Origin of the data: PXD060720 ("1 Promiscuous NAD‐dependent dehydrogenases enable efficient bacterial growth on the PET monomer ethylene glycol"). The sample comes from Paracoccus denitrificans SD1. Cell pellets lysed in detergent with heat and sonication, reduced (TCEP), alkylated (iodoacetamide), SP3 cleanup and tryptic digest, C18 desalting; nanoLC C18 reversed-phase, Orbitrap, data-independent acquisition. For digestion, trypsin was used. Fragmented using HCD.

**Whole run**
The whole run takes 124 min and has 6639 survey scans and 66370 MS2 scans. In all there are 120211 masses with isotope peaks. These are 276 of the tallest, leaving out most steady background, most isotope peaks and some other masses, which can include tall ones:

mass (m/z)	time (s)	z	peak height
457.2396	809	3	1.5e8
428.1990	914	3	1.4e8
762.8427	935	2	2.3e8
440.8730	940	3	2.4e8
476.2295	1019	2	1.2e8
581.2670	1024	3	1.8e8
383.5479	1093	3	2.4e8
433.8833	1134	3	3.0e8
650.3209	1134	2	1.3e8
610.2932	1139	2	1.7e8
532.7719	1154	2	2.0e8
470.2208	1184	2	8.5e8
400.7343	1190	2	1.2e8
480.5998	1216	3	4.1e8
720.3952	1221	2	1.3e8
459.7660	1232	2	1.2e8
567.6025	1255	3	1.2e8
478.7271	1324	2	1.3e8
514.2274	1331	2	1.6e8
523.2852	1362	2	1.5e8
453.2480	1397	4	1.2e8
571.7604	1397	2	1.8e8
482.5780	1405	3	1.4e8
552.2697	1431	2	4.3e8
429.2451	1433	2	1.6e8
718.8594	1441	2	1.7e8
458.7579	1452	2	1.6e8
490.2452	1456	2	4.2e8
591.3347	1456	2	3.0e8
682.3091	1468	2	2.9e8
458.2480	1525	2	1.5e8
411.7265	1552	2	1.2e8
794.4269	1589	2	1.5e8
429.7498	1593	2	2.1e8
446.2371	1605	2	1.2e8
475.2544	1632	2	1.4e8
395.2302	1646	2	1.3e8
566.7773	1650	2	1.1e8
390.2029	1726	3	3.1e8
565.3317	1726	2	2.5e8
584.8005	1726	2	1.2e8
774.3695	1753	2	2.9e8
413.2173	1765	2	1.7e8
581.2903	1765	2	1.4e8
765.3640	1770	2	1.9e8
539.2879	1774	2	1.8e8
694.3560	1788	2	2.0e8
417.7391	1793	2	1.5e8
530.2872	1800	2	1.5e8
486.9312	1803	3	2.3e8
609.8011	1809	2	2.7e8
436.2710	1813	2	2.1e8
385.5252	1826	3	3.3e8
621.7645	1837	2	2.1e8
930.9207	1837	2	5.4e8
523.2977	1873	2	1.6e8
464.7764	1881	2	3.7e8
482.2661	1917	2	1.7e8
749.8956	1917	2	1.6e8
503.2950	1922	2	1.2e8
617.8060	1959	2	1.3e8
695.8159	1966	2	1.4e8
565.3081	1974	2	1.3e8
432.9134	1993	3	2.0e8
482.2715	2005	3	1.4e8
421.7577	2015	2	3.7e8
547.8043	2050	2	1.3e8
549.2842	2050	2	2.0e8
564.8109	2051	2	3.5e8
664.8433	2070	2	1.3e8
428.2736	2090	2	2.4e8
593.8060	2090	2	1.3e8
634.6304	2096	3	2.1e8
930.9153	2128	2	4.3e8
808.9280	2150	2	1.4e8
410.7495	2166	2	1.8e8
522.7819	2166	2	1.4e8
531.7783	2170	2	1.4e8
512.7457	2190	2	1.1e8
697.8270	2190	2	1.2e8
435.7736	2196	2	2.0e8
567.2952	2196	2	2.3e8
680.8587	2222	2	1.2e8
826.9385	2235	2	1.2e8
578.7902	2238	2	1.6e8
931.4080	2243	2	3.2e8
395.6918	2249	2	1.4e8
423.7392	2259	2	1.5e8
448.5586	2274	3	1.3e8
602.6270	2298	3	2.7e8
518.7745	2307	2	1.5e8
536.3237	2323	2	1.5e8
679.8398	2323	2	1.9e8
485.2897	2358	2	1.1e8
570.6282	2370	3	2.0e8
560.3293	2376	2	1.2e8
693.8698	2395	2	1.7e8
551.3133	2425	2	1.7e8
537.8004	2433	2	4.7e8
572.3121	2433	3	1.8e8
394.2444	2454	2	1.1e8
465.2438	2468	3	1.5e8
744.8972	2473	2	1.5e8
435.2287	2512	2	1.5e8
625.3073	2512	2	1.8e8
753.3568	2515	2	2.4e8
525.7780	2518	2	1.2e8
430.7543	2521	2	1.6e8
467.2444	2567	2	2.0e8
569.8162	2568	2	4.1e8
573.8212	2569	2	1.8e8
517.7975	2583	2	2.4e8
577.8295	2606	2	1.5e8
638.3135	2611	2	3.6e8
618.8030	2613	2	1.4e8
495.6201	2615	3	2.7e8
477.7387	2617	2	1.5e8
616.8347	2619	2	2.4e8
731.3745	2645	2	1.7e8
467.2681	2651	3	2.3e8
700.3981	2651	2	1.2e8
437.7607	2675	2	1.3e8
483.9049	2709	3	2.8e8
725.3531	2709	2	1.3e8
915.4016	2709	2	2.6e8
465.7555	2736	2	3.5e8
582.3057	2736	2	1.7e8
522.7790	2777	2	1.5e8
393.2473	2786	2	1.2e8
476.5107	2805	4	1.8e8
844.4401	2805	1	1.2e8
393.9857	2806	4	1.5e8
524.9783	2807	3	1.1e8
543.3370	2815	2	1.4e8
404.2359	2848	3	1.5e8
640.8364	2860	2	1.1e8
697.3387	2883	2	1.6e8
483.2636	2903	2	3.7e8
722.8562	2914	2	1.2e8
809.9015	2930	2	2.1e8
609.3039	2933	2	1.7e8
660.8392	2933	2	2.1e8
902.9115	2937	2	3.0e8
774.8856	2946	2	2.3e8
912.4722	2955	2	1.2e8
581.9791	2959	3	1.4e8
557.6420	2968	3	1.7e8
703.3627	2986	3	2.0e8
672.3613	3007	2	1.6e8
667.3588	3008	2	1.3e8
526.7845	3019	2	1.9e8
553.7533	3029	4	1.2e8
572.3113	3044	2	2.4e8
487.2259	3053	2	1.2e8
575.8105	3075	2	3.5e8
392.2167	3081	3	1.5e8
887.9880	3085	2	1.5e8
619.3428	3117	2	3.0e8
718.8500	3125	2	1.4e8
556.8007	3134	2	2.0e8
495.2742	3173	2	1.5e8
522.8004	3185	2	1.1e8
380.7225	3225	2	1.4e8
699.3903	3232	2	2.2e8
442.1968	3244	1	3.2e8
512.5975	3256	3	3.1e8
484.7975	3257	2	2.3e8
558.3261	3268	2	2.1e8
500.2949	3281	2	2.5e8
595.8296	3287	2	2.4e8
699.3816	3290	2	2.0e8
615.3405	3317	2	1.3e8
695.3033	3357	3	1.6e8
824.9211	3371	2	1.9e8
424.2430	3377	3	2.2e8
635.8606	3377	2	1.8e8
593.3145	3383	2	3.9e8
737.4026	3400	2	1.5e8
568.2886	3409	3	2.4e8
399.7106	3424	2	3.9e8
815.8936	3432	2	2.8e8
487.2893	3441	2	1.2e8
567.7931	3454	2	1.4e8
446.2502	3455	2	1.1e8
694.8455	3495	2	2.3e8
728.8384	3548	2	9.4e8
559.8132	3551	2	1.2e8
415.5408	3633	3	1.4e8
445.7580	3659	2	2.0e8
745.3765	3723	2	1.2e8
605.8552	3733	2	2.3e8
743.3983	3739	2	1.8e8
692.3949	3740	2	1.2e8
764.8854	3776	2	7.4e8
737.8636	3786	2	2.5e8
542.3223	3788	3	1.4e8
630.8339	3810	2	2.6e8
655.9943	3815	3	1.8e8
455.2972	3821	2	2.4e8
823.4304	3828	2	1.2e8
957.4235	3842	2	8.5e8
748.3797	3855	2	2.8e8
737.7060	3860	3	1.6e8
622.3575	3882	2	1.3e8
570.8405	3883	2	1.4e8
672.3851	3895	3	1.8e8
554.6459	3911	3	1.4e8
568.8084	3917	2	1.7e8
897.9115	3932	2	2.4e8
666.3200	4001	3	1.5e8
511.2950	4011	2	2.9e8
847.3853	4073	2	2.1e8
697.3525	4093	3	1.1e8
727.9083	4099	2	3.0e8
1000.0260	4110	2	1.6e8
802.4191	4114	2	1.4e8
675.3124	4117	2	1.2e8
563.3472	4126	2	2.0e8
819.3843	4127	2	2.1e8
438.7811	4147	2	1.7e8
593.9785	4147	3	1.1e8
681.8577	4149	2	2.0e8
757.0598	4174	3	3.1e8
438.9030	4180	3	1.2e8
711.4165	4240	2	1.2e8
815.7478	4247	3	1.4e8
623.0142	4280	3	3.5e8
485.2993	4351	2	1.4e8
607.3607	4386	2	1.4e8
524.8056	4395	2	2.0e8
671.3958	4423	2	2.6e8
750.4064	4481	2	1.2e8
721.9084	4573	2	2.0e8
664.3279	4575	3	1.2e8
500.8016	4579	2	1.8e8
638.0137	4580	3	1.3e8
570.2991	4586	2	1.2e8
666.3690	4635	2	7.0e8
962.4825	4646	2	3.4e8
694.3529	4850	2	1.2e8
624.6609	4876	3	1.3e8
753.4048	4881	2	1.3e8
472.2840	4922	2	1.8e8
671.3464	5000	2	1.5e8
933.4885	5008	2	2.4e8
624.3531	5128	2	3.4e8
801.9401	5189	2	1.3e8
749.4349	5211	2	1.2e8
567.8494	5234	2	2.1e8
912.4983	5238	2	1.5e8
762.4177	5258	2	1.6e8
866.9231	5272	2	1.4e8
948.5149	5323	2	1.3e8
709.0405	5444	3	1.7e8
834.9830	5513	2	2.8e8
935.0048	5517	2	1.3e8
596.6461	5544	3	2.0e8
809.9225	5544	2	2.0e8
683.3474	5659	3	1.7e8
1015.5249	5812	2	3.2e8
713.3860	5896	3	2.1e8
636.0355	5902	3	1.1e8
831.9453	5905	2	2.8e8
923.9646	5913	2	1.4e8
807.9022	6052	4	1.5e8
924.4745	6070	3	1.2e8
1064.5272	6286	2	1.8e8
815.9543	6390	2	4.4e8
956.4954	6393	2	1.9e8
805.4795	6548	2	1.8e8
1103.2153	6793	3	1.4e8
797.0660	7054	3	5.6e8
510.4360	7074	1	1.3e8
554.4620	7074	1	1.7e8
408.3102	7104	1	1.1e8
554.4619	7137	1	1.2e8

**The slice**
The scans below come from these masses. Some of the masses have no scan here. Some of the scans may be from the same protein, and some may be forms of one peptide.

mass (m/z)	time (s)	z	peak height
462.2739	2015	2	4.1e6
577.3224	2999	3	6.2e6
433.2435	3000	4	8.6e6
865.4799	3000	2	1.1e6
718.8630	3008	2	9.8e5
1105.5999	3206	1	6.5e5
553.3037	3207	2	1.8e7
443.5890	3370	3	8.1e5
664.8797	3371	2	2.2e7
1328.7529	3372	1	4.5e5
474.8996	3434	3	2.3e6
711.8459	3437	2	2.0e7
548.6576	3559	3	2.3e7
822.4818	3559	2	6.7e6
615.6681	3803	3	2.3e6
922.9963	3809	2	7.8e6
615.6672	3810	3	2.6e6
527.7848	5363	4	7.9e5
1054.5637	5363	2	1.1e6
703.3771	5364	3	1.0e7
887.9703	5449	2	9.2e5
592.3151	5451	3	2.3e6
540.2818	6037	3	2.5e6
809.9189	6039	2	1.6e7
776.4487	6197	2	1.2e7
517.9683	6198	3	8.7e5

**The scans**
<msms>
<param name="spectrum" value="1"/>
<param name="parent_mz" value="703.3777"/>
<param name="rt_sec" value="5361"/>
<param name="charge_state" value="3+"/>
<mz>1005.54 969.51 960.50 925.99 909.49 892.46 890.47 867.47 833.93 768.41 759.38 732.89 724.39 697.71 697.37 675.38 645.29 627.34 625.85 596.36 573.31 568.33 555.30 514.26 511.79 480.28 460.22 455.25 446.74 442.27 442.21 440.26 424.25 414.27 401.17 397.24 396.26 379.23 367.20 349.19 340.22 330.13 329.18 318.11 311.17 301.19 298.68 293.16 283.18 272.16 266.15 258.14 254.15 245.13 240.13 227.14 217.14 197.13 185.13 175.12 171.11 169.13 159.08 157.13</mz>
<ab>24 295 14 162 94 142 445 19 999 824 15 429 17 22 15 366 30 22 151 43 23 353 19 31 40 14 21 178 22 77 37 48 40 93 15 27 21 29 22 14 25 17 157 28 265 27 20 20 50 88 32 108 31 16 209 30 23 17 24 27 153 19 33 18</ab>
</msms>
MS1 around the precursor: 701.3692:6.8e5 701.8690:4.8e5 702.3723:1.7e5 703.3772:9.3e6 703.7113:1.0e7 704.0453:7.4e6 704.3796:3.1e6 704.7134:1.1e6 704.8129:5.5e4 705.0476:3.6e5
Annotated peaks: y1 (175.12), y4 (440.26), y5 (596.36), y5++ (298.68), y8 (909.49), y8++ (455.25), y9++ (511.79), y10++ (568.33), y11++ (625.85), y12++ (675.38), y13++ (732.89), y14++ (768.41), y15++ (833.93), y16++ (890.47), y17++ (925.99), y18++ (969.51), b2 (171.11), b3 (258.14), b4 (329.18), b5 (442.27), b6 (573.31), b8 (759.38), y8-NH3 (892.46), y8-NH3++ (446.74), y13-NH3++ (724.39), y18-H2O++ (960.50), b3-H2O (240.13), b4-H2O (311.17), b5-H2O (424.25), b6-H2O (555.30), a4 (301.19), a5 (414.27), precursor-H2O+++ (697.37), precursor-NH3+++ (697.71), internal AL-CO (157.13), internal SA (159.08), internal AL (185.13), internal LM-CO (217.14), internal LM (245.13), internal LSA-H2O (254.15), internal PAP (266.15), internal LSA (272.16), internal MAD (318.11), internal DVD (330.13), internal ADVD (401.17)
Rank 1: GLSALMADVDLIPSERPAPR
Confidence: very strong
From: ParB-like partition protein (Pden_0007, A1AXY0)

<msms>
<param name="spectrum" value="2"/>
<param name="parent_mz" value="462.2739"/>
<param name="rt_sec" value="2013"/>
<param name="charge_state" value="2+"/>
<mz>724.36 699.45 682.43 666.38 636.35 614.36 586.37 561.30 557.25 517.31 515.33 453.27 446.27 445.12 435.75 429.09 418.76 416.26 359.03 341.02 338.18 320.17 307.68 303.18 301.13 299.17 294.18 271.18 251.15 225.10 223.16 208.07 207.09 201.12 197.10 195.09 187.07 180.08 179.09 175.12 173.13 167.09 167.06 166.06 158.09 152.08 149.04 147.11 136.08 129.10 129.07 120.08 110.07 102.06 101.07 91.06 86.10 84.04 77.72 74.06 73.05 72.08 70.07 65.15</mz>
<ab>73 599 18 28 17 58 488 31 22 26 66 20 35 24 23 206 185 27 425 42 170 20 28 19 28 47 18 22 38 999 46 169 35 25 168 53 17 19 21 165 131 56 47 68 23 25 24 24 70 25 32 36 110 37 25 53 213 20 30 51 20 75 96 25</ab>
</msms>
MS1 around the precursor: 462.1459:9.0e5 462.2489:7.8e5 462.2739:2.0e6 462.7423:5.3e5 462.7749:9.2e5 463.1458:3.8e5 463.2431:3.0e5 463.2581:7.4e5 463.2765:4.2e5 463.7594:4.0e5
Annotated peaks: y1 (175.12), y4 (515.33), y5 (586.37), y6 (699.45), y7++ (418.76), b2 (225.10), b3 (338.18), b6 (636.35), y1-NH3 (158.09), y2-NH3 (271.18), y6-NH3 (682.43), b2-H2O (207.09), b3-H2O (320.17), a2 (197.10), precursor-H2O++ (453.27), internal HI-CO (223.16), internal HI (251.15), internal IAN (299.17), immonium L/I (86.10), immonium H (110.07)
Rank 1: SHIANLLR
Confidence: very strong
From: ParB-like partition protein (Pden_0007, A1AXY0)
Likely also present: YHAQGLTPTLAGR [z=3] - b2 (301.13), y3 (303.18), y4 (416.26), y5 (517.31), b5 (557.25), y6 (614.36)

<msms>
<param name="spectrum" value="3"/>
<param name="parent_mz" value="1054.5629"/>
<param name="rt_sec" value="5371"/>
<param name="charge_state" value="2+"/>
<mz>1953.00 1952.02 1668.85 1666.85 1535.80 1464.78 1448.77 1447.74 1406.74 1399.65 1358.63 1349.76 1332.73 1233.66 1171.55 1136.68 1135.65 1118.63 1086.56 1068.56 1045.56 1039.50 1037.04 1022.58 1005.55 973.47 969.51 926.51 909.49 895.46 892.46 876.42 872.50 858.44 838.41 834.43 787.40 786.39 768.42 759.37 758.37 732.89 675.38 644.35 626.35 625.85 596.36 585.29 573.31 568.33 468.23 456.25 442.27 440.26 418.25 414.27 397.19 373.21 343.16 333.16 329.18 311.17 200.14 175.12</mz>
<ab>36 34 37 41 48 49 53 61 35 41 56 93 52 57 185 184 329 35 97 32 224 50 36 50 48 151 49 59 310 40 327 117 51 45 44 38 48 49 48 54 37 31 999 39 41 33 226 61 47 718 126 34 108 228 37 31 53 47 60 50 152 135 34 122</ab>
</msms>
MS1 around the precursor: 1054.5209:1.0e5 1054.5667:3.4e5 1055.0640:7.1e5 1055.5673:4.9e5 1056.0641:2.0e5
Same neutral mass as scan 1, at another charge and at about the same time. The peaks in common include that scan's y5, y8, y10++, y11++, y12++, y13++, y14++ and y18++.
Annotated peaks: y1 (175.12), y4 (440.26), y5 (596.36), y8 (909.49), y9 (1022.58), y10 (1135.65), y10++ (568.33), y11++ (625.85), y12 (1349.76), y12++ (675.38), y13 (1464.78), y13++ (732.89), y14 (1535.80), y14++ (768.42), y15 (1666.85), y18++ (969.51), b4 (329.18), b5 (442.27), b6 (573.31), b7 (644.35), b8 (759.37), b9 (858.44), b10 (973.47), b11 (1086.56), b16 (1668.85), y8-NH3 (892.46), y9-NH3 (1005.55), y10-NH3 (1118.63), y11-NH3 (1233.66), y12-NH3 (1332.73), y13-NH3 (1447.74), b4-H2O (311.17), a5 (414.27), precursor-H2O++ (1045.56), y11++ isotope (626.35)
Rank 1: GLSALMADVDLIPSERPAPR
Confidence: very strong
From: ParB-like partition protein (Pden_0007, A1AXY0)

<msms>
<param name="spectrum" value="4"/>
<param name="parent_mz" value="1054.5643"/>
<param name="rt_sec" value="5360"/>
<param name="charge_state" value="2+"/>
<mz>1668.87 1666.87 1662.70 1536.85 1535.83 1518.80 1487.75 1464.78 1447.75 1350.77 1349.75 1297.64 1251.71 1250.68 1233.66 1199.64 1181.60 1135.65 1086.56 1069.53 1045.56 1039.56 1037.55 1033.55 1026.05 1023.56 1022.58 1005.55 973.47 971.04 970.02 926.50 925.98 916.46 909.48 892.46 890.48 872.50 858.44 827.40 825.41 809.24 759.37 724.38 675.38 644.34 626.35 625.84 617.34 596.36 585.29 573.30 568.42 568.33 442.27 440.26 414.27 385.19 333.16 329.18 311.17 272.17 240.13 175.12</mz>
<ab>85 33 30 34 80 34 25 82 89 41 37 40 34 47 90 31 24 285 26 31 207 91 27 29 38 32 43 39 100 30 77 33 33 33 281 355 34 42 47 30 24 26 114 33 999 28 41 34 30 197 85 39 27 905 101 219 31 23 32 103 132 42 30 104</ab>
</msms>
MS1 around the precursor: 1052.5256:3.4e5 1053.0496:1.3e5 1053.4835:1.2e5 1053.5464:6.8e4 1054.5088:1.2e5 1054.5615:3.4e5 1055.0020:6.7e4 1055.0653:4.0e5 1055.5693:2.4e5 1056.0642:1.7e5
Same neutral mass as scan 1, at another charge and at about the same time. Shared peaks include that scan's y4, y5, y8, y10++, y11++, y12++, y16++ and y17++.
Annotated peaks: y1 (175.12), y2 (272.17), y4 (440.26), y5 (596.36), y8 (909.48), y9 (1022.58), y10 (1135.65), y10++ (568.33), y11 (1250.68), y11++ (625.84), y12 (1349.75), y12++ (675.38), y13 (1464.78), y14 (1535.83), y15 (1666.87), y16++ (890.48), y17++ (925.98), y19++ (1026.05), b4 (329.18), b5 (442.27), b6 (573.30), b7 (644.34), b8 (759.37), b9 (858.44), b10 (973.47), b11 (1086.56), b12 (1199.64), b16 (1668.87), y8-NH3 (892.46), y9-NH3 (1005.55), y11-NH3 (1233.66), y11-NH3++ (617.34), y13-NH3 (1447.75), y13-NH3++ (724.38), y14-NH3 (1518.80), y15-NH3++ (825.41), b3-H2O (240.13), b4-H2O (311.17), precursor-H2O++ (1045.56)
Rank 1: GLSALMADVDLIPSERPAPR
Confidence: very strong
From: ParB-like partition protein (Pden_0007, A1AXY0)

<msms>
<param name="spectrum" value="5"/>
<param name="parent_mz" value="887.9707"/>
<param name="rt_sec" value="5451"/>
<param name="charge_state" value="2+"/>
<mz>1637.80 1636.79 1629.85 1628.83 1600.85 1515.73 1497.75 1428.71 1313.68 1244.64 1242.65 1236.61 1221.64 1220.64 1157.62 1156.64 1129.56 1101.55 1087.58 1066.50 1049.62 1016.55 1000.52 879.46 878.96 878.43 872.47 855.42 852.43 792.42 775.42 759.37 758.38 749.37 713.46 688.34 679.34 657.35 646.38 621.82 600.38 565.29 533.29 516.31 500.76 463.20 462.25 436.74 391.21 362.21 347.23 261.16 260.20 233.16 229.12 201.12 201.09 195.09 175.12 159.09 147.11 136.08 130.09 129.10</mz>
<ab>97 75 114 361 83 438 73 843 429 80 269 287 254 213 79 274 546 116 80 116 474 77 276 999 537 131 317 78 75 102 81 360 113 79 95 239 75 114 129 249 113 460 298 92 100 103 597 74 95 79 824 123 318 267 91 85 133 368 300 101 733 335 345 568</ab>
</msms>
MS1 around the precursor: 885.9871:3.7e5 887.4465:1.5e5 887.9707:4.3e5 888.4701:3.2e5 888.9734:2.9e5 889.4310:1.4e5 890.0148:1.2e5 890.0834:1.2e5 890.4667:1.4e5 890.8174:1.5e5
Annotated peaks: y1 (147.11), y2 (260.20), y3 (347.23), y5 (533.29), y6 (646.38), y7 (775.42), y9 (1016.55), y10 (1087.58), b3 (391.21), b4 (462.25), b6 (688.34), b7 (759.37), b8 (872.47), b8++ (436.74), b9 (1000.52), b9++ (500.76), b10 (1129.56), b10++ (565.29), b11 (1242.65), b11++ (621.82), b12 (1313.68), b12++ (657.35), b13 (1428.71), b14 (1515.73), b14++ (758.38), b15 (1628.83), y1-H2O (129.10), y1-NH3 (130.09), y15-H2O (1600.85), b8-NH3 (855.42), b14-H2O (1497.75), b14-H2O++ (749.37), precursor-H2O++ (878.96), precursor-NH3++ (879.46), internal EA (201.09), internal SL (201.12)
Rank 1: RSFAPEALQELADSLK
Confidence: very strong
From: ParB-like partition protein (Pden_0007, A1AXY0)

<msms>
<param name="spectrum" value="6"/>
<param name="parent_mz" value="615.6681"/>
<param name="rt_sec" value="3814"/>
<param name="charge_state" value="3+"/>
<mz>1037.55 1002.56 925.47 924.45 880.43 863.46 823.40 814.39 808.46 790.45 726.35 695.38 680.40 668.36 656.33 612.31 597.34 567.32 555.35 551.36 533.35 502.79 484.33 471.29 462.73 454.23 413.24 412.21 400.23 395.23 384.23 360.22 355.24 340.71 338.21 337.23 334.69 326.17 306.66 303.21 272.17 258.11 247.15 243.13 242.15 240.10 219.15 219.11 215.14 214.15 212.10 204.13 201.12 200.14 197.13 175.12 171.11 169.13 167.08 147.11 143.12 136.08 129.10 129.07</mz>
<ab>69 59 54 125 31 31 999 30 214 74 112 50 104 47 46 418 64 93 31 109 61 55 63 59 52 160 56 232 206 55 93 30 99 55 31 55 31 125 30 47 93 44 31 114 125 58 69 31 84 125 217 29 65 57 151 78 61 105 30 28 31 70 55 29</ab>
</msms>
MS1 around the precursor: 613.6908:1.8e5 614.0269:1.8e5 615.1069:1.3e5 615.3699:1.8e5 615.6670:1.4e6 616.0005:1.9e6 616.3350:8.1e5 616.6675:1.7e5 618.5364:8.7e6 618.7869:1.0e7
Annotated peaks: y1 (175.12), y2 (272.17), y3 (400.23), y5 (612.31), y5++ (306.66), y6 (726.35), y7 (823.40), y7++ (412.21), y8 (924.45), y8++ (462.73), b2 (242.15), b3 (355.24), b5 (551.36), b6 (680.40), b7 (808.46), b3-H2O (337.23), b3-NH3 (338.21), b5-H2O (533.35), b7-H2O (790.45), a2 (214.15), internal PV-CO (169.13), internal PV (197.13), internal PN (212.10), internal LT (215.14), internal EQ-H2O (240.10), internal EQ (258.11), internal PVE (326.17), internal PVEQ (454.23), internal PVEQL (567.32), internal PVEQLT (668.36)
Rank 1: QILPVEQLTPNPDQPR
Confidence: very strong
From: ParB-like partition protein (Pden_0007, A1AXY0)

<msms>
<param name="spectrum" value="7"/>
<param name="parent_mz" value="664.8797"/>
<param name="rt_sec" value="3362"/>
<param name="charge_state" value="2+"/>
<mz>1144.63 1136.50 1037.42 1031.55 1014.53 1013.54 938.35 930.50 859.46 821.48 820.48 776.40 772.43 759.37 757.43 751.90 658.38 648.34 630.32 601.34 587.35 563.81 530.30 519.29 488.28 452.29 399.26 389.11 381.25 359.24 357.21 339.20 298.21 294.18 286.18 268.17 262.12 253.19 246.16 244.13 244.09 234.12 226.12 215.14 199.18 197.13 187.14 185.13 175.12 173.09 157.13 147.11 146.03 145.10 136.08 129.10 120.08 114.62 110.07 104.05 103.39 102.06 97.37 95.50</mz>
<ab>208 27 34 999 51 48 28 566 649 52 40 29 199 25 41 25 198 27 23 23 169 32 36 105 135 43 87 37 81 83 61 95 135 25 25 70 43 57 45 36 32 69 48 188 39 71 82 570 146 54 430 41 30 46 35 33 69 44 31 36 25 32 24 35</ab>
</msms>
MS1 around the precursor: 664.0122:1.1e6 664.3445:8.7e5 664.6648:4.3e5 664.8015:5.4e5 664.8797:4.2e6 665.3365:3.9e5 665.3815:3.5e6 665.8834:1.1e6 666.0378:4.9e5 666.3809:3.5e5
Annotated peaks: y1 (175.12), y2 (246.16), y3 (359.24), y4 (488.28), y5 (587.35), y7 (772.43), y8 (859.46), y9 (930.50), y10 (1031.55), y11 (1144.63), b2 (185.13), b3 (298.21), b4 (399.26), y10-H2O (1013.54), y10-NH3 (1014.53), y11-H2O++ (563.81), b4-H2O (381.25), b5-H2O (452.29), a2 (157.13), internal TA-CO (145.10), internal TA (173.09), internal IT-CO (187.14), internal IT-H2O (197.13), internal IT (215.14), internal ITA-H2O (268.17), internal ITA (286.18), immonium E (102.06)
Rank 1: ALITASNAVELAR
Confidence: very strong
From: ParB-like partition protein (Pden_0007, A1AXY0)

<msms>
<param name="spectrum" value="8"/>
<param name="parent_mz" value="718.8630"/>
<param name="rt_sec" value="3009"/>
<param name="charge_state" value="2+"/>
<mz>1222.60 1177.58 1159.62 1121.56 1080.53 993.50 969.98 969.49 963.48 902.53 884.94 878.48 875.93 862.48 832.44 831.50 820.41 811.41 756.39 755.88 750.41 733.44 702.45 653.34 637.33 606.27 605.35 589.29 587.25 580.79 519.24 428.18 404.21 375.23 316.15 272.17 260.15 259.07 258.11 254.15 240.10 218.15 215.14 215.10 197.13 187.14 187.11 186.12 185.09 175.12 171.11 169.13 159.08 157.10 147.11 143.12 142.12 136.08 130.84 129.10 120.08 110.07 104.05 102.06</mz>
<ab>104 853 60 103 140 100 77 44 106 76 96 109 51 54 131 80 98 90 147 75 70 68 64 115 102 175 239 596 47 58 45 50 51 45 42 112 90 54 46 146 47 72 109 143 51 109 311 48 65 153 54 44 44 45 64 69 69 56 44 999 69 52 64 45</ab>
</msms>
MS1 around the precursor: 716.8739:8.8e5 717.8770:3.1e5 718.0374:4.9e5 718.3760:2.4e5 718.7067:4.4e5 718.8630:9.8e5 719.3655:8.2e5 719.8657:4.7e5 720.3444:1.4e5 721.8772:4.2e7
Annotated peaks: y1 (175.12), y5 (637.33), y6 (750.41), y7 (878.48), y8 (993.50), y9 (1080.53), y10 (1177.58), y10++ (589.29), y11++ (653.34), b2 (260.15), y10-NH3++ (580.79), internal PSDQ (428.18), immonium E (102.06), immonium M (104.05), immonium F (120.08)
Rank 1: MKPSDQLSEFVR
Confidence: very strong
From: DUF5671 domain-containing protein (Pden_2390, A1B4N5)

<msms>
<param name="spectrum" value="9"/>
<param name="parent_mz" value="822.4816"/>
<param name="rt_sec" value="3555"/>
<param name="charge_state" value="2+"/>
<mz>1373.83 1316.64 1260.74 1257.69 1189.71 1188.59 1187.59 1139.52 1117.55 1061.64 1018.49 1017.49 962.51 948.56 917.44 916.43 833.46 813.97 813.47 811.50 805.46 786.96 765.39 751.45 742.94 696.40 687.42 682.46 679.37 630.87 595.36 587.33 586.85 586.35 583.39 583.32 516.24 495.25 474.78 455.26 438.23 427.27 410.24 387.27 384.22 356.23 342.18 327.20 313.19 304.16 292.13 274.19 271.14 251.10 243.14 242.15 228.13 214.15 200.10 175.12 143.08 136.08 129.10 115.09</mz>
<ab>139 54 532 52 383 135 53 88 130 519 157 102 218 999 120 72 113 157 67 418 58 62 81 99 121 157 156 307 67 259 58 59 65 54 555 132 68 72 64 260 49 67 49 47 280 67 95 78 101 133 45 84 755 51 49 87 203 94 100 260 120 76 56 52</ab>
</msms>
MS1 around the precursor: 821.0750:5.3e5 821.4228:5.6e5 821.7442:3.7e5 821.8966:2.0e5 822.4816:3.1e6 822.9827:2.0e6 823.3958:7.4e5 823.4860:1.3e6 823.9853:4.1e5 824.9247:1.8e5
Annotated peaks: y1 (175.12), y2 (274.19), y3 (387.27), y5 (583.39), y6 (682.46), y7 (811.50), y8 (948.56), y8++ (474.78), y9 (1061.64), y10 (1189.71), y10++ (595.36), y11 (1260.74), y11++ (630.87), y12 (1373.83), y12++ (687.42), y13++ (751.45), y14++ (786.96), b2 (143.08), b3 (271.14), b4 (384.22), b5 (455.26), b6 (583.32), b7 (696.40), b8 (833.46), b9 (962.51), b12 (1257.69), y10-H2O++ (586.35), y10-NH3++ (586.85), y13-NH3++ (742.94), b5-NH3 (438.23), b7-NH3 (679.37), a2 (115.09), a3 (243.14), a4 (356.23), a5 (427.27), precursor-NH3++ (813.97), internal AQ (200.10), internal QI-CO (214.15), internal QI (242.15), internal AQI (313.19)
Rank 1: AAQIAQLHEVPVIVR
Confidence: very strong
From: ParB-like partition protein (Pden_0007, A1AXY0)

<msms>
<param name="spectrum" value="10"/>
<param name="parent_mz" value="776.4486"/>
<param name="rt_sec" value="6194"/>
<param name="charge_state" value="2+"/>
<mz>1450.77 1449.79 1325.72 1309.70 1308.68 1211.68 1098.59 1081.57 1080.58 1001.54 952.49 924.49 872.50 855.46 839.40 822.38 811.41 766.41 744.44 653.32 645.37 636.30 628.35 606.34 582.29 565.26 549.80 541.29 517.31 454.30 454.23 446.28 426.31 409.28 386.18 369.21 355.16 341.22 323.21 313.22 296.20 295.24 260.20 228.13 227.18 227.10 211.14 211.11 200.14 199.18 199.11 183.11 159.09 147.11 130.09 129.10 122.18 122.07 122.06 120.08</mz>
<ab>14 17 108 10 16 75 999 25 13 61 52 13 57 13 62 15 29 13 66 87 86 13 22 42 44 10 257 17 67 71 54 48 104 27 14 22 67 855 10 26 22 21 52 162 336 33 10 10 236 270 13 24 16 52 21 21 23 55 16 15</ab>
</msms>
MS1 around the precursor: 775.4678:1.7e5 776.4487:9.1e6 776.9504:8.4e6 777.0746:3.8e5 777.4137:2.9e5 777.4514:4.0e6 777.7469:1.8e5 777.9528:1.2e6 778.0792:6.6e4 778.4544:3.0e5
Annotated peaks: y1 (147.11), y2 (260.20), y3 (446.28), y4 (517.31), y5 (645.37), y6 (744.44), y7 (872.50), y8 (1001.54), y9 (1098.59), y9++ (549.80), y10 (1211.68), y10++ (606.34), y11 (1325.72), b2 (227.18), b3 (341.22), b4 (454.30), y1-H2O (129.10), y1-NH3 (130.09), y5-NH3 (628.35), y9-H2O (1080.58), y9-NH3 (1081.57), y9-NH3++ (541.29), b3-H2O (323.21), a2 (199.18), a3 (313.22), a4 (426.31), internal PE-CO (199.11), internal LN-CO (200.14), internal LP (211.14), internal PE (227.10), internal LN (228.13), internal PEQ (355.16), internal QAW (386.18), internal NLPE (454.23), internal PEQVQ (582.29), internal PEQVQA (653.32), immonium W (159.09)
Rank 1: LLNLPEQVQAWLK
Confidence: very strong
From: ParB-like partition protein (Pden_0007, A1AXY0)

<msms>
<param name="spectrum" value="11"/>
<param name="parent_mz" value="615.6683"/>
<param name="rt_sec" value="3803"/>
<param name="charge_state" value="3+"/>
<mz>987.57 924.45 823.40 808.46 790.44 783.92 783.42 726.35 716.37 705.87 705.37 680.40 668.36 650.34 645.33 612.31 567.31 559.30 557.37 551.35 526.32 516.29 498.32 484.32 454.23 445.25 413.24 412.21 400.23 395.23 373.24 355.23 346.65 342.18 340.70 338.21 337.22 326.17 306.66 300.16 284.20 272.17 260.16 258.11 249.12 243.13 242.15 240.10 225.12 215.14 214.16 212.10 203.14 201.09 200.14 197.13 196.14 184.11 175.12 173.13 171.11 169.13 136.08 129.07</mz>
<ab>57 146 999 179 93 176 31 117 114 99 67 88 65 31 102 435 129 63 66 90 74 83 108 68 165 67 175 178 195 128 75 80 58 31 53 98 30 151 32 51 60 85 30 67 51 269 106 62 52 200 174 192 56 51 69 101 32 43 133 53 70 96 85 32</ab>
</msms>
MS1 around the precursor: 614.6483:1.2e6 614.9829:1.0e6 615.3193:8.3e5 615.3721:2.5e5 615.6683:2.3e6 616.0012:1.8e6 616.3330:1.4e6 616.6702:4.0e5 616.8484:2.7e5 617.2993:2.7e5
The same precursor as scan 6 and at about the same time. Shared peaks include scan 6's y2, y3, y5, y5++, y6, y7, y7++ and y8.
Annotated peaks: y1 (175.12), y2 (272.17), y3 (400.23), y5 (612.31), y5++ (306.66), y6 (726.35), y7 (823.40), y7++ (412.21), y8 (924.45), b2 (242.15), b3 (355.23), b5 (551.35), b6 (680.40), b7 (808.46), b2-NH3 (225.12), b3-H2O (337.22), b3-NH3 (338.21), b7-H2O (790.44), a2 (214.16), internal PV-CO (169.13), internal PN-CO (184.11), internal PV (197.13), internal PN (212.10), internal LT (215.14), internal EQ-H2O (240.10), internal EQ (258.11), internal PVE (326.17), internal PVEQ (454.23), internal PVEQL (567.31), internal PVEQLT (668.36)
Rank 1: QILPVEQLTPNPDQPR
Confidence: very strong
From: ParB-like partition protein (Pden_0007, A1AXY0)

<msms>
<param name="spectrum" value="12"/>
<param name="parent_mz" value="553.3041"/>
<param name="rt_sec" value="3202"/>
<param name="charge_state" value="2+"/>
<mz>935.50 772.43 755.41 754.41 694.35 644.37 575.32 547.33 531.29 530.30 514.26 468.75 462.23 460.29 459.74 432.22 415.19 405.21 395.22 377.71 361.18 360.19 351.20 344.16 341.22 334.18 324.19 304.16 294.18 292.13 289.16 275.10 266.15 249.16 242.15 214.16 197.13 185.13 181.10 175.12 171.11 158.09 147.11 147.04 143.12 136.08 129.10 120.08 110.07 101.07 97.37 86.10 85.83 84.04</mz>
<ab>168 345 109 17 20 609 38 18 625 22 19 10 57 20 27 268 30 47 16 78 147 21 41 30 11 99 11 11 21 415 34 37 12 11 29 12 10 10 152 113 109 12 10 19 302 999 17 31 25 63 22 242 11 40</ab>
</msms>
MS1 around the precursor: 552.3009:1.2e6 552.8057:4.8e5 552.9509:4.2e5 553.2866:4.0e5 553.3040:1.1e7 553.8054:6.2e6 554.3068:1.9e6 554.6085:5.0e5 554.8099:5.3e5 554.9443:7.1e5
Annotated peaks: y1 (175.12), y2 (304.16), y3 (361.18), y4 (432.22), y5 (531.29), y5++ (266.15), y6 (644.37), y7 (772.43), y8 (935.50), b2 (171.11), b3 (334.18), b4 (462.23), b5 (575.32), y1-NH3 (158.09), y3-NH3 (344.16), y4-NH3 (415.19), y5-NH3 (514.26), y7-H2O (754.41), y7-NH3 (755.41), y7-H2O++ (377.71), y8-NH3++ (459.74), a2 (143.12), a5 (547.33), internal QI-CO (214.16), internal QI (242.15), internal YQ (292.13), internal QIV (341.22), internal LYQ (405.21), immonium E-H2O (84.04), immonium L/I (86.10), immonium Q (101.07), immonium Y (136.08)
Rank 1: GLYQIVAGER
Confidence: very strong
From: ParB-like partition protein (Pden_0007, A1AXY0)

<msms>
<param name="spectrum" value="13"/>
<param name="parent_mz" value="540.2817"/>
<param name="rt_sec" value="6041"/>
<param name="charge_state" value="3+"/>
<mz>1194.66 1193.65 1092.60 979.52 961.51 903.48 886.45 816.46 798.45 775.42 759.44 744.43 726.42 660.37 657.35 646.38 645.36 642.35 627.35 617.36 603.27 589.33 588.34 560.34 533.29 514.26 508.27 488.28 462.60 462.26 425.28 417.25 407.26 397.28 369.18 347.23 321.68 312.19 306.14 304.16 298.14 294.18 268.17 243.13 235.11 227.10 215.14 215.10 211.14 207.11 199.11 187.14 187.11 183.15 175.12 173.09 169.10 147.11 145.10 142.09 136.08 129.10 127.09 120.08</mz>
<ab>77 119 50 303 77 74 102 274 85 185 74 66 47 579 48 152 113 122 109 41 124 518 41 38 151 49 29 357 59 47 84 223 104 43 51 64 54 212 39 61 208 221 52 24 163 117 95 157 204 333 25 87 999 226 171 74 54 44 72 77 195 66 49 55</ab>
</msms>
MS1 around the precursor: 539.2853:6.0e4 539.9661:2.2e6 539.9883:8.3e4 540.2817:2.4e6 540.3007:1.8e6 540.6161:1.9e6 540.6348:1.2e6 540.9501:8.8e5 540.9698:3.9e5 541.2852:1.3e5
Compared with scan 5, the neutral mass is about 156.10 Da lighter. The peaks in common include scan 5's y1, y3, y5, y6 and y7. Shifted by that mass: that scan's b3 to 235.11 (b2 here), b4 to 306.14 (b3 here), b7 to 603.27 (b6 here).
Annotated peaks: y1 (147.11), y3 (347.23), y4 (462.26), y5 (533.29), y6 (646.38), y7 (775.42), y8 (903.48), y12++ (657.35), b2 (235.11), b3 (306.14), b6 (603.27), y1-H2O (129.10), y8-NH3 (886.45), a2 (207.11), immonium F (120.08)
Rank 1: SFAPEALQELADSLK
Confidence: very strong
From: ParB-like partition protein (Pden_0007, A1AXY0)
Likely also present: DVPLTIYGVATALER [z=3] - y1 (175.12), b2 (215.10), y2 (304.16), y3 (417.25), y4 (488.28), y5 (589.33), y6 (660.37), y7 (759.44), y8 (816.46), y9 (979.52), y10 (1092.60), y11 (1193.65)

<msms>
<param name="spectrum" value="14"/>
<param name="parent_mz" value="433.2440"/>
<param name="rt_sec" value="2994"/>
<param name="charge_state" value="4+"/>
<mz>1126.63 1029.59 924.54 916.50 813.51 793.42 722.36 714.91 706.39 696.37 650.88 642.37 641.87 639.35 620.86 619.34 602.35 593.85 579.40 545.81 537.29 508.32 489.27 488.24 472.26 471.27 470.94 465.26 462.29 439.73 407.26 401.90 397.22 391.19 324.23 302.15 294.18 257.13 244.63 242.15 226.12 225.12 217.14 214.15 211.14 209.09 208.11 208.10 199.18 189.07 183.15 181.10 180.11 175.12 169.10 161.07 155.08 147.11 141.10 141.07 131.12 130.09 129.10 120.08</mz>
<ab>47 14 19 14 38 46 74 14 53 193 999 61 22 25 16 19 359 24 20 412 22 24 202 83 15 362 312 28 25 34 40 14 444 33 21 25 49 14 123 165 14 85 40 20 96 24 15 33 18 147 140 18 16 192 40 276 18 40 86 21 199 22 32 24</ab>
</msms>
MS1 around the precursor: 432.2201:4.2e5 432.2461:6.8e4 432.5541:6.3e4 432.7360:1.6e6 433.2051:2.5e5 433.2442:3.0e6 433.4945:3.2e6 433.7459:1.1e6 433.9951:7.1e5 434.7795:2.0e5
Annotated peaks: y1 (175.12), y3 (391.19), y4 (488.24), y4++ (244.63), y6 (722.36), y7++ (439.73), y8++ (489.27), y9++ (545.81), y10++ (602.35), y10+++ (401.90), y11++ (650.88), y12++ (714.91), b2 (189.07), b3 (302.15), y9-NH3++ (537.29), y11-H2O++ (641.87), y11-NH3++ (642.37), y12-NH3++ (706.39), a2 (161.07), internal PL-CO (183.15), internal PL (211.14), internal LQ-CO (214.15), internal LQ (242.15), internal PLI (324.23), internal PLIVR (579.40)
Rank 1: GMLQPLIVRPHPTDR
Confidence: very strong
From: ParB-like partition protein (Pden_0007, A1AXY0)
Likely also present: APGMTLFK [z=2] - y1 (147.11), b2 (169.10), b3 (226.12), y2 (294.18), y3 (407.26), y4 (508.32), y5 (639.35), y6 (696.37), y7 (793.42)

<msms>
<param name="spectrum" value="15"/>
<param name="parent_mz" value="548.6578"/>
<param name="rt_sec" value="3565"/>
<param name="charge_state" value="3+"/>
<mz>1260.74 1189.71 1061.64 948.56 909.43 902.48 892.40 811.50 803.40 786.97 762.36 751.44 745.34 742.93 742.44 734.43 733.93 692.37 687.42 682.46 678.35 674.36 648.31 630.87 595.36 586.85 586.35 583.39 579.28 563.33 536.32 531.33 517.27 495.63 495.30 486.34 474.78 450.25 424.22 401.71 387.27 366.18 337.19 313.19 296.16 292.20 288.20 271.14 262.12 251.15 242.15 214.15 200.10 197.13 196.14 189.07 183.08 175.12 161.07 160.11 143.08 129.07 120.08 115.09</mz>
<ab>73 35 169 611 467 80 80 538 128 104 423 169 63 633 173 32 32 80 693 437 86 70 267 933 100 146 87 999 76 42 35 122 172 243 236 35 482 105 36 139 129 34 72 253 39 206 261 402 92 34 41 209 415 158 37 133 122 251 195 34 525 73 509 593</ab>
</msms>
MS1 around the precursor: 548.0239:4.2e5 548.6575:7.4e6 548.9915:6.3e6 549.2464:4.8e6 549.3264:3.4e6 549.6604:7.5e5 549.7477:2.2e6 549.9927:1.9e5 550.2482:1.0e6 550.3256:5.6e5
Same neutral mass as scan 9, in a different charge state and at about the same time. The peaks in common include scan 9's y9, y10, y10++, y11, y11++, y12++, y13++ and y14++.
Annotated peaks: y1 (175.12), y3 (387.27), y4 (486.34), y5 (583.39), y5++ (292.20), y6 (682.46), y7 (811.50), y8 (948.56), y8++ (474.78), y9 (1061.64), y9++ (531.33), y10 (1189.71), y10++ (595.36), y11 (1260.74), y11++ (630.87), y12++ (687.42), y13++ (751.44), y14++ (786.97), b2 (143.08), b3 (271.14), y10-H2O++ (586.35), y10-NH3++ (586.85), y13-H2O++ (742.44), y13-NH3++ (742.93), a2 (115.09), internal VP (197.13), internal AQ (200.10), internal QI-CO (214.15), internal QI (242.15), internal LH (251.15), internal AQI (313.19), internal HEV (366.18), internal AQLH (450.25)
Rank 1: AAQIAQLHEVPVIVR
Confidence: very strong
From: ParB-like partition protein (Pden_0007, A1AXY0)

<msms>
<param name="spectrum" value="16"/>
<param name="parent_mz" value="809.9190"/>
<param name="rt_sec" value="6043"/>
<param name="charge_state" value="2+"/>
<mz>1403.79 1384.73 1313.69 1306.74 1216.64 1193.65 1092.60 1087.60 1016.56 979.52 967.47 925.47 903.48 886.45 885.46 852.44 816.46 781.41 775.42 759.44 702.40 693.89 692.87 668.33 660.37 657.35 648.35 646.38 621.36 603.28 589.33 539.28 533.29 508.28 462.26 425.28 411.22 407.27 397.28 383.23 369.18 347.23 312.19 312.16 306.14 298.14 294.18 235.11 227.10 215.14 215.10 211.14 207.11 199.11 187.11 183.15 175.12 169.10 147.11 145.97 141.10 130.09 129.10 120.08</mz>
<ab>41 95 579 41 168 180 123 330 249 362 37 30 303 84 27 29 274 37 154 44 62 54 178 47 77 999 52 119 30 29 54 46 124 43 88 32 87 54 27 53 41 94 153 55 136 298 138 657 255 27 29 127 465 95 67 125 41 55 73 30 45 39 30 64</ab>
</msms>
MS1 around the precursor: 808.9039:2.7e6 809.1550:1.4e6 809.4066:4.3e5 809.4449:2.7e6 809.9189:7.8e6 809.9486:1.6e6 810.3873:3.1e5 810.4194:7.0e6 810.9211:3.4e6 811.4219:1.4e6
The same neutral mass as scan 13, in a different charge state and at about the same time. The peaks in common include that scan's y1, y3, y4, y5, y6, y7, y8 and y12++.
Annotated peaks: y1 (147.11), y3 (347.23), y4 (462.26), y5 (533.29), y6 (646.38), y7 (775.42), y8 (903.48), y9 (1016.56), y10 (1087.60), y11 (1216.64), y12 (1313.69), y12++ (657.35), y13 (1384.73), y13++ (692.87), b2 (235.11), b3 (306.14), b6 (603.28), y1-H2O (129.10), y1-NH3 (130.09), y8-H2O (885.46), y8-NH3 (886.45), y12-H2O++ (648.35), a2 (207.11), internal AP-CO (141.10), internal AP (169.10), internal PE-CO (199.11), internal PE (227.10), internal APE (298.14), internal APEA (369.18), internal PEAL (411.22), internal PEALQ (539.28), internal PEALQE (668.33), immonium F (120.08)
Rank 1: SFAPEALQELADSLK
Confidence: very strong
From: ParB-like partition protein (Pden_0007, A1AXY0)

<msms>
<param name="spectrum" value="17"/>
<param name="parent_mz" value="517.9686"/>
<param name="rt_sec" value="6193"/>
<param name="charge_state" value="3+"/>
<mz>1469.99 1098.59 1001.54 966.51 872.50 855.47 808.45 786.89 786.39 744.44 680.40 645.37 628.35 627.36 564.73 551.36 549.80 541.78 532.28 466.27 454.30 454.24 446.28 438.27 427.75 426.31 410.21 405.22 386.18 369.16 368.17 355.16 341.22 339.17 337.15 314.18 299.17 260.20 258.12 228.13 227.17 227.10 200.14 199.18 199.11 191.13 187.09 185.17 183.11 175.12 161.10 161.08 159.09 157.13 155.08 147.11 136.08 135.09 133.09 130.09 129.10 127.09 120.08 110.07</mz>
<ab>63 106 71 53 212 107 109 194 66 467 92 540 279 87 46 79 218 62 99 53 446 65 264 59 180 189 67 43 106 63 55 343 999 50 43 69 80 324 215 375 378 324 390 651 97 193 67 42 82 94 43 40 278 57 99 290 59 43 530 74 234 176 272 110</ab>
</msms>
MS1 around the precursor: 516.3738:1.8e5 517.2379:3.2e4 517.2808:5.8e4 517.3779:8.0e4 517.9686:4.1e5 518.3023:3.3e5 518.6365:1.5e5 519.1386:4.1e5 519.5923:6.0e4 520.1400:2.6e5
Same neutral mass as scan 10, at another charge and at about the same time. Recurring here: that scan's y2, y3, y5, y6, y7, y8, y9 and y9++.
Annotated peaks: y1 (147.11), y2 (260.20), y3 (446.28), y5 (645.37), y6 (744.44), y7 (872.50), y8 (1001.54), y9 (1098.59), y9++ (549.80), b2 (227.17), b3 (341.22), b4 (454.30), b5 (551.36), b6 (680.40), b7 (808.45), y1-H2O (129.10), y1-NH3 (130.09), y5-NH3 (628.35), y7-NH3 (855.47), a2 (199.18), a4 (426.31), internal PE-CO (199.11), internal LN-CO (200.14), internal PE (227.10), internal LN (228.13), internal AW (258.12), internal VQA (299.17), internal PEQ-H2O (337.15), internal PEQ (355.16), internal QAW (386.18), internal LNLP (438.27), immonium W (159.09)
Rank 1: LLNLPEQVQAWLK
Confidence: very strong
From: ParB-like partition protein (Pden_0007, A1AXY0)

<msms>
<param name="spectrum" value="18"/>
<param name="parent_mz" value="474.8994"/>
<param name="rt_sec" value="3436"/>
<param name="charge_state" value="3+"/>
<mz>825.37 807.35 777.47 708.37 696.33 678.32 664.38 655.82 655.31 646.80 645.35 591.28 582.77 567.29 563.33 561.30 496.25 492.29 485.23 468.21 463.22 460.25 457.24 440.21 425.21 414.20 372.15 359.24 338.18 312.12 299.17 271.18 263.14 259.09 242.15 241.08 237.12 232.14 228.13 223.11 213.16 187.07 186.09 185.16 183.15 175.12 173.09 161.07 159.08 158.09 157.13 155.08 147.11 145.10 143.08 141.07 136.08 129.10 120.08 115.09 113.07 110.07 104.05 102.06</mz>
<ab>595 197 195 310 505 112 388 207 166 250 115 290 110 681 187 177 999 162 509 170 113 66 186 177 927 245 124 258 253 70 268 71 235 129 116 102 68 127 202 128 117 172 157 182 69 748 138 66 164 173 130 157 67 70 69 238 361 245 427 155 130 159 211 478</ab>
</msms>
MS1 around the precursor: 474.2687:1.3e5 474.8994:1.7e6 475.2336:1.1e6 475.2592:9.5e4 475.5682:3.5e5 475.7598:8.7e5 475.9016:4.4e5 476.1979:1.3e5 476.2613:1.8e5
Annotated peaks: y1 (175.12), y2 (338.18), y3 (425.21), y4 (496.25), y5 (567.29), y6 (696.33), y7 (825.37), b2 (187.07), b4 (414.20), b5 (485.23), y1-NH3 (158.09), y6-H2O (678.32), y7-H2O (807.35), b5-NH3 (468.21), a2 (159.08), a5 (457.24), internal AA-CO (115.09), internal AA (143.08), internal NA (186.09), internal LN (228.13), internal EE-H2O (241.08), internal EE (259.09), internal LNA (299.17), immonium E (102.06), immonium Y (136.08)
Rank 1: ADLNAIEEAASYR
Confidence: very strong
From: ParB-like partition protein (Pden_0007, A1AXY0)
Likely also present: ATLTALGFR [z=2] - b2 (173.09), y4 (492.29), y5 (563.33), y6 (664.38), y7 (777.47)

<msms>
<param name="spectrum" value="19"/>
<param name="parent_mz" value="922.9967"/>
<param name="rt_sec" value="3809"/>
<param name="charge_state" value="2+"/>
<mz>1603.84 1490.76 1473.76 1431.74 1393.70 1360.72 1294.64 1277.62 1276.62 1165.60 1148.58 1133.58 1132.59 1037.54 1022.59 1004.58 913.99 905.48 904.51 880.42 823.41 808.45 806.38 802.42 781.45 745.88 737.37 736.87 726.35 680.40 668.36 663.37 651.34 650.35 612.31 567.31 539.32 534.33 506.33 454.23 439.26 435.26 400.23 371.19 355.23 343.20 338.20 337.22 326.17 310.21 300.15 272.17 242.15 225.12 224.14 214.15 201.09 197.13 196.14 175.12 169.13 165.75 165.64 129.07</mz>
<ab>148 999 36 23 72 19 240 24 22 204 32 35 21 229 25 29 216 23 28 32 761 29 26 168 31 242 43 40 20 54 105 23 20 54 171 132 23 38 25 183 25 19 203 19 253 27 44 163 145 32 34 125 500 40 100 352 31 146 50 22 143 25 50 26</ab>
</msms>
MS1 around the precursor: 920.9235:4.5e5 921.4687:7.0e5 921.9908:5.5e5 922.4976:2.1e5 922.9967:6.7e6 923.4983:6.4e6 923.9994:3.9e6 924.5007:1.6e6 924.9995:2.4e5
The same neutral mass as scan 6, in a different charge state and at about the same time. Recurring here: scan 6's b6, b7, y1, y2, y3, y5, y6 and y7.
Annotated peaks: y1 (175.12), y2 (272.17), y3 (400.23), y5 (612.31), y6 (726.35), y7 (823.41), y9 (1037.54), y10 (1165.60), y11 (1294.64), y12 (1393.70), y13 (1490.76), y13++ (745.88), y14 (1603.84), y14++ (802.42), b2 (242.15), b3 (355.23), b6 (680.40), b7 (808.45), b9 (1022.59), y7-NH3 (806.38), y10-NH3 (1148.58), y11-H2O (1276.62), y13-H2O++ (736.87), y13-NH3++ (737.37), b2-H2O (224.14), b2-NH3 (225.12), b3-H2O (337.22), b3-NH3 (338.20), b4-NH3 (435.26), b5-NH3 (534.33), b6-NH3 (663.37), b8-NH3 (904.51), b9-H2O (1004.58), a2 (214.15), precursor-H2O++ (913.99), internal PV-CO (169.13), internal PV (197.13), internal LPV (310.21), internal PVE (326.17), internal QLT (343.20), internal EQL (371.19), internal LPVE (439.26), internal PVEQ (454.23), internal PVEQL (567.31), internal PVEQLT (668.36), y11-H2O isotope (1277.62)
Rank 1: QILPVEQLTPNPDQPR
Confidence: very strong
From: ParB-like partition protein (Pden_0007, A1AXY0)

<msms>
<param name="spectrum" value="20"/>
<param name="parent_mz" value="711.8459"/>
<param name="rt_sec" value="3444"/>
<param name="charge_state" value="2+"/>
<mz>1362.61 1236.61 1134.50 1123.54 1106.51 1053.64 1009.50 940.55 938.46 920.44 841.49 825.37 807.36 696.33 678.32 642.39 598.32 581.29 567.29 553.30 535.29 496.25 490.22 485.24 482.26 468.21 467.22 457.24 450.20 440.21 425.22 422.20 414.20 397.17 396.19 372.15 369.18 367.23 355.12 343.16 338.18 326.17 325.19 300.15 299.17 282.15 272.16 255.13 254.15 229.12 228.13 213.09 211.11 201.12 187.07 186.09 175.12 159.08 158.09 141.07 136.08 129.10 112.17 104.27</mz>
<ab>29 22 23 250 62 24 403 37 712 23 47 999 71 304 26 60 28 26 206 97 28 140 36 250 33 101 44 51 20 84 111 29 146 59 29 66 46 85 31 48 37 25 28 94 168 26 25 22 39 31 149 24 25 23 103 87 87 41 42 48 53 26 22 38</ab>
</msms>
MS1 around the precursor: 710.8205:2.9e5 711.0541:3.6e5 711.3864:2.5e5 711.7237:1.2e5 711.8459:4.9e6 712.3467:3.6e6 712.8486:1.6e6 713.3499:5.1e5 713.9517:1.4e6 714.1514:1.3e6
Same neutral mass as scan 18, at another charge and at about the same time. The peaks in common include scan 18's b5, y1, y2, y3, y4, y5, y6 and y7.
Annotated peaks: y1 (175.12), y2 (338.18), y3 (425.22), y4 (496.25), y5 (567.29), y6 (696.33), y7 (825.37), y8 (938.46), y9 (1009.50), y10 (1123.54), b2 (187.07), b3 (300.15), b4 (414.20), b5 (485.24), b6 (598.32), y1-NH3 (158.09), y6-H2O (678.32), y7-H2O (807.36), y8-H2O (920.44), y10-NH3 (1106.51), b3-H2O (282.15), b4-H2O (396.19), b4-NH3 (397.17), b5-H2O (467.22), b5-NH3 (468.21), b6-NH3 (581.29), a2 (159.08), a3 (272.16), a5 (457.24), internal NA (186.09), internal DL-CO (201.12), internal LN (228.13), internal DL (229.12), internal LNA (299.17), internal DLN (343.16), immonium Y (136.08)
Rank 1: ADLNAIEEAASYR
Confidence: very strong
From: ParB-like partition protein (Pden_0007, A1AXY0)
Likely also present: NEHKPGNMAVLVQAPVTGLR [z=3] - y6 (642.39), y8 (841.49), y9 (940.55), y10 (1053.64)

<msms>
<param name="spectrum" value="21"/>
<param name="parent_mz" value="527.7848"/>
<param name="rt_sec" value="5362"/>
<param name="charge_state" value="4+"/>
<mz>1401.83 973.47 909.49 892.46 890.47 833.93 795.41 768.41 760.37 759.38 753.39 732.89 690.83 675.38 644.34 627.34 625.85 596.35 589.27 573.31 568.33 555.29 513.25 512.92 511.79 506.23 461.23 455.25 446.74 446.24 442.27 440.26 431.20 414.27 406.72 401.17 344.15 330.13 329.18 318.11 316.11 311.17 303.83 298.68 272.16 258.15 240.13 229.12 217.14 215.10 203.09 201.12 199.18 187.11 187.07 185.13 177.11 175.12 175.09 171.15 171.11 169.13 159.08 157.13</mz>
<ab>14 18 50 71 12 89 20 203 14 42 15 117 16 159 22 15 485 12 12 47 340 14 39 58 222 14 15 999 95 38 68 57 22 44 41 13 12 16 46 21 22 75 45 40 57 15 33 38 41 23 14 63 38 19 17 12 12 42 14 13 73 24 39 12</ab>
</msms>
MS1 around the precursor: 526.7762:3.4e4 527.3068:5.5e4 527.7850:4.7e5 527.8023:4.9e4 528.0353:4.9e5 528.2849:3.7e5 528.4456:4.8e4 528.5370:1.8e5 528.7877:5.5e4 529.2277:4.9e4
Same neutral mass as scan 3, at another charge and at about the same time. The peaks in common include scan 3's y1, y4, y8, y10++, y11++, y12++, y13++ and y14++.
Annotated peaks: y1 (175.12), y4 (440.26), y5++ (298.68), y7++ (406.72), y8 (909.49), y8++ (455.25), y8+++ (303.83), y9++ (511.79), y10++ (568.33), y11++ (625.85), y12++ (675.38), y13++ (732.89), y14++ (768.41), y15++ (833.93), y16++ (890.47), b2 (171.11), b3 (258.15), b4 (329.18), b5 (442.27), b6 (573.31), b7 (644.34), b8 (759.38), b10 (973.47), y7-NH3 (795.41), y8-NH3 (892.46), y8-H2O++ (446.24), y8-NH3++ (446.74), b3-H2O (240.13), b4-H2O (311.17), b6-H2O (555.29), a5 (414.27), internal AL-CO (157.13), internal SA (159.08), internal MA-CO (175.09), internal AL (185.13), internal AD (187.07), internal DV-CO (187.11), internal LS (201.12), internal MA (203.09), internal DV (215.10), internal DL (229.12), internal LSA (272.16), internal MAD (318.11), internal DVD (330.13), internal ADVD (401.17), internal LMAD (431.20)
Rank 1: GLSALMADVDLIPSERPAPR
Confidence: very strong
From: ParB-like partition protein (Pden_0007, A1AXY0)

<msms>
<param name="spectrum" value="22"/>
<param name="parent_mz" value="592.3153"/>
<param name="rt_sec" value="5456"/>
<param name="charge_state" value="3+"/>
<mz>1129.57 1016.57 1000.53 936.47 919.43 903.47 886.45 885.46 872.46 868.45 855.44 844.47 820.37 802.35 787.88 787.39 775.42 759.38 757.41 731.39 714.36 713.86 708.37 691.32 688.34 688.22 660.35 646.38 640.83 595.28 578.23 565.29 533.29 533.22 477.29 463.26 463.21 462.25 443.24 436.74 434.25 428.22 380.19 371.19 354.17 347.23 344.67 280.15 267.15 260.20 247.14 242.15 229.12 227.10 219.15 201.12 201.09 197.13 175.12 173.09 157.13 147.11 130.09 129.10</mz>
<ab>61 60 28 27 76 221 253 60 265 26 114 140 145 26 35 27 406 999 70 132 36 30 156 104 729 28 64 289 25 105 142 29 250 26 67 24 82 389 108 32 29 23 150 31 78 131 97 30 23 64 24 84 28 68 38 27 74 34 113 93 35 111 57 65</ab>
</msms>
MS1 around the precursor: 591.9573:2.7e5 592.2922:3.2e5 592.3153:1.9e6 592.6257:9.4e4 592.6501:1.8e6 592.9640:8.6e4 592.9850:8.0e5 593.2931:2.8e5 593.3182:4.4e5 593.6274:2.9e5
The same neutral mass as scan 5, in a different charge state and at about the same time. The peaks in common include scan 5's b10++, y1, y2, y3, y5, y6, y7 and y9.
Annotated peaks: y1 (147.11), y2 (260.20), y3 (347.23), y5 (533.29), y5++ (267.15), y6 (646.38), y7 (775.42), y8 (903.47), y9 (1016.57), b4 (462.25), b5++ (280.15), b6 (688.34), b6++ (344.67), b7 (759.38), b7++ (380.19), b8 (872.46), b8++ (436.74), b9 (1000.53), b10 (1129.57), b10++ (565.29), y1-H2O (129.10), y1-NH3 (130.09), y7-H2O (757.41), y8-H2O (885.46), y8-NH3 (886.45), y8-H2O++ (443.24), b7-H2O++ (371.19), b8-NH3 (855.44), b8-NH3++ (428.22), a4 (434.25), a6 (660.35), a8 (844.47), internal EA-CO (173.09), internal EA (201.09), internal SL (201.12), internal PE (227.10), internal LQ (242.15)
Rank 1: RSFAPEALQELADSLK
Confidence: very strong
From: ParB-like partition protein (Pden_0007, A1AXY0)

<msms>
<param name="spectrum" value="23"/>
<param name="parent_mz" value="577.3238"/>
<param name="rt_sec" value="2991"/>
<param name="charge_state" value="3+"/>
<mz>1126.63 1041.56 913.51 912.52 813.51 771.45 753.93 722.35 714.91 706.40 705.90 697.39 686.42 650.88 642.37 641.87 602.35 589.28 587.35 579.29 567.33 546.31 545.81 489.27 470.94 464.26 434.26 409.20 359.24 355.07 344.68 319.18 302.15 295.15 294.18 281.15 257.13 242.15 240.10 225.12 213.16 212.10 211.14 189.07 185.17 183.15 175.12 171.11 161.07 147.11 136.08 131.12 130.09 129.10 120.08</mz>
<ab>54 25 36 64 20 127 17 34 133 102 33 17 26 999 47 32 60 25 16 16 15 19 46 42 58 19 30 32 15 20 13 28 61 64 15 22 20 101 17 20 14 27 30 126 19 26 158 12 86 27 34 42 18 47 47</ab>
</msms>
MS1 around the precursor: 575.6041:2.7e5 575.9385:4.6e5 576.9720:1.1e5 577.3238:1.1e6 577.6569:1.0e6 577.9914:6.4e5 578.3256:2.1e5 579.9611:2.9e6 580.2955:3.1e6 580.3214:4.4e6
Same neutral mass as scan 14, at another charge and at about the same time. Recurring here: scan 14's b3, y1, y6, y8++, y9++, y10++, y11++ and y12++.
Annotated peaks: y1 (175.12), y6 (722.35), y8++ (489.27), y9++ (545.81), y10++ (602.35), y11++ (650.88), y12++ (714.91), y13++ (771.45), b2 (189.07), b3 (302.15), y11-H2O++ (641.87), y11-NH3++ (642.37), y12-H2O++ (705.90), y12-NH3++ (706.40), a2 (161.07), internal PL-CO (183.15), internal IV-CO (185.17), internal PL (211.14), internal IV (213.16), internal LQ (242.15)
Rank 1: GMLQPLIVRPHPTDR
Confidence: very strong
From: ParB-like partition protein (Pden_0007, A1AXY0)
Likely also present: HLSNHVEPEVVEALR [z=3] - y3 (359.24), y5 (587.35), b5 (589.28), y6 (686.42), y9 (1041.56)

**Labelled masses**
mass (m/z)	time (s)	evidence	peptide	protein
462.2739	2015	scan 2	SHIANLLR	ParB-like partition protein (A1AXY0)
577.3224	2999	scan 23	GMLQPLIVRPHPTDR	ParB-like partition protein (A1AXY0)
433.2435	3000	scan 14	GMLQPLIVRPHPTDR	ParB-like partition protein (A1AXY0)
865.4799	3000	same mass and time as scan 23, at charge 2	GMLQPLIVRPHPTDR	ParB-like partition protein (A1AXY0)
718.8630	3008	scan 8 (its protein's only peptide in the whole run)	MKPSDQLSEFVR	DUF5671 domain-containing protein (A1B4N5) (rests on one peptide)
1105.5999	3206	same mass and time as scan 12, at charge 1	GLYQIVAGER	ParB-like partition protein (A1AXY0)
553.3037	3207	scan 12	GLYQIVAGER	ParB-like partition protein (A1AXY0)
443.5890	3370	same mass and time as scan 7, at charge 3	ALITASNAVELAR	ParB-like partition protein (A1AXY0)
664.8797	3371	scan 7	ALITASNAVELAR	ParB-like partition protein (A1AXY0)
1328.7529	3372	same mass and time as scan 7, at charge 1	ALITASNAVELAR	ParB-like partition protein (A1AXY0)
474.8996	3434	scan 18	ADLNAIEEAASYR	ParB-like partition protein (A1AXY0)
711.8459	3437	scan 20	ADLNAIEEAASYR	ParB-like partition protein (A1AXY0)
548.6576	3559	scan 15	AAQIAQLHEVPVIVR	ParB-like partition protein (A1AXY0)
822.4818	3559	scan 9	AAQIAQLHEVPVIVR	ParB-like partition protein (A1AXY0)
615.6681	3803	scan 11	QILPVEQLTPNPDQPR	ParB-like partition protein (A1AXY0)
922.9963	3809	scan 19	QILPVEQLTPNPDQPR	ParB-like partition protein (A1AXY0)
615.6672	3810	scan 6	QILPVEQLTPNPDQPR	ParB-like partition protein (A1AXY0)
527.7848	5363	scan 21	GLSALMADVDLIPSERPAPR	ParB-like partition protein (A1AXY0)
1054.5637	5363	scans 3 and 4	GLSALMADVDLIPSERPAPR	ParB-like partition protein (A1AXY0)
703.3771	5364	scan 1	GLSALMADVDLIPSERPAPR	ParB-like partition protein (A1AXY0)
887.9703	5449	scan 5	RSFAPEALQELADSLK	ParB-like partition protein (A1AXY0)
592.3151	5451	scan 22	RSFAPEALQELADSLK	ParB-like partition protein (A1AXY0)
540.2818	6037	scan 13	SFAPEALQELADSLK	ParB-like partition protein (A1AXY0)
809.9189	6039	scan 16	SFAPEALQELADSLK	ParB-like partition protein (A1AXY0)
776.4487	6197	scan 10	LLNLPEQVQAWLK	ParB-like partition protein (A1AXY0)
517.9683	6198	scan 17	LLNLPEQVQAWLK	ParB-like partition protein (A1AXY0)

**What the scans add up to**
- Scans 1, 2, 3, 4, 5, 6, 7, 9, 10, 11, 12, 13, 14, 15, 16, 17, 18, 19, 20, 21, 22 and 23: 11 peptides of ParB-like partition protein (Pden_0007, A1AXY0). These scans cover residues 14-65, 68-92, 96-110, 129-141, 163-183 and 194-206 of its 292 residues.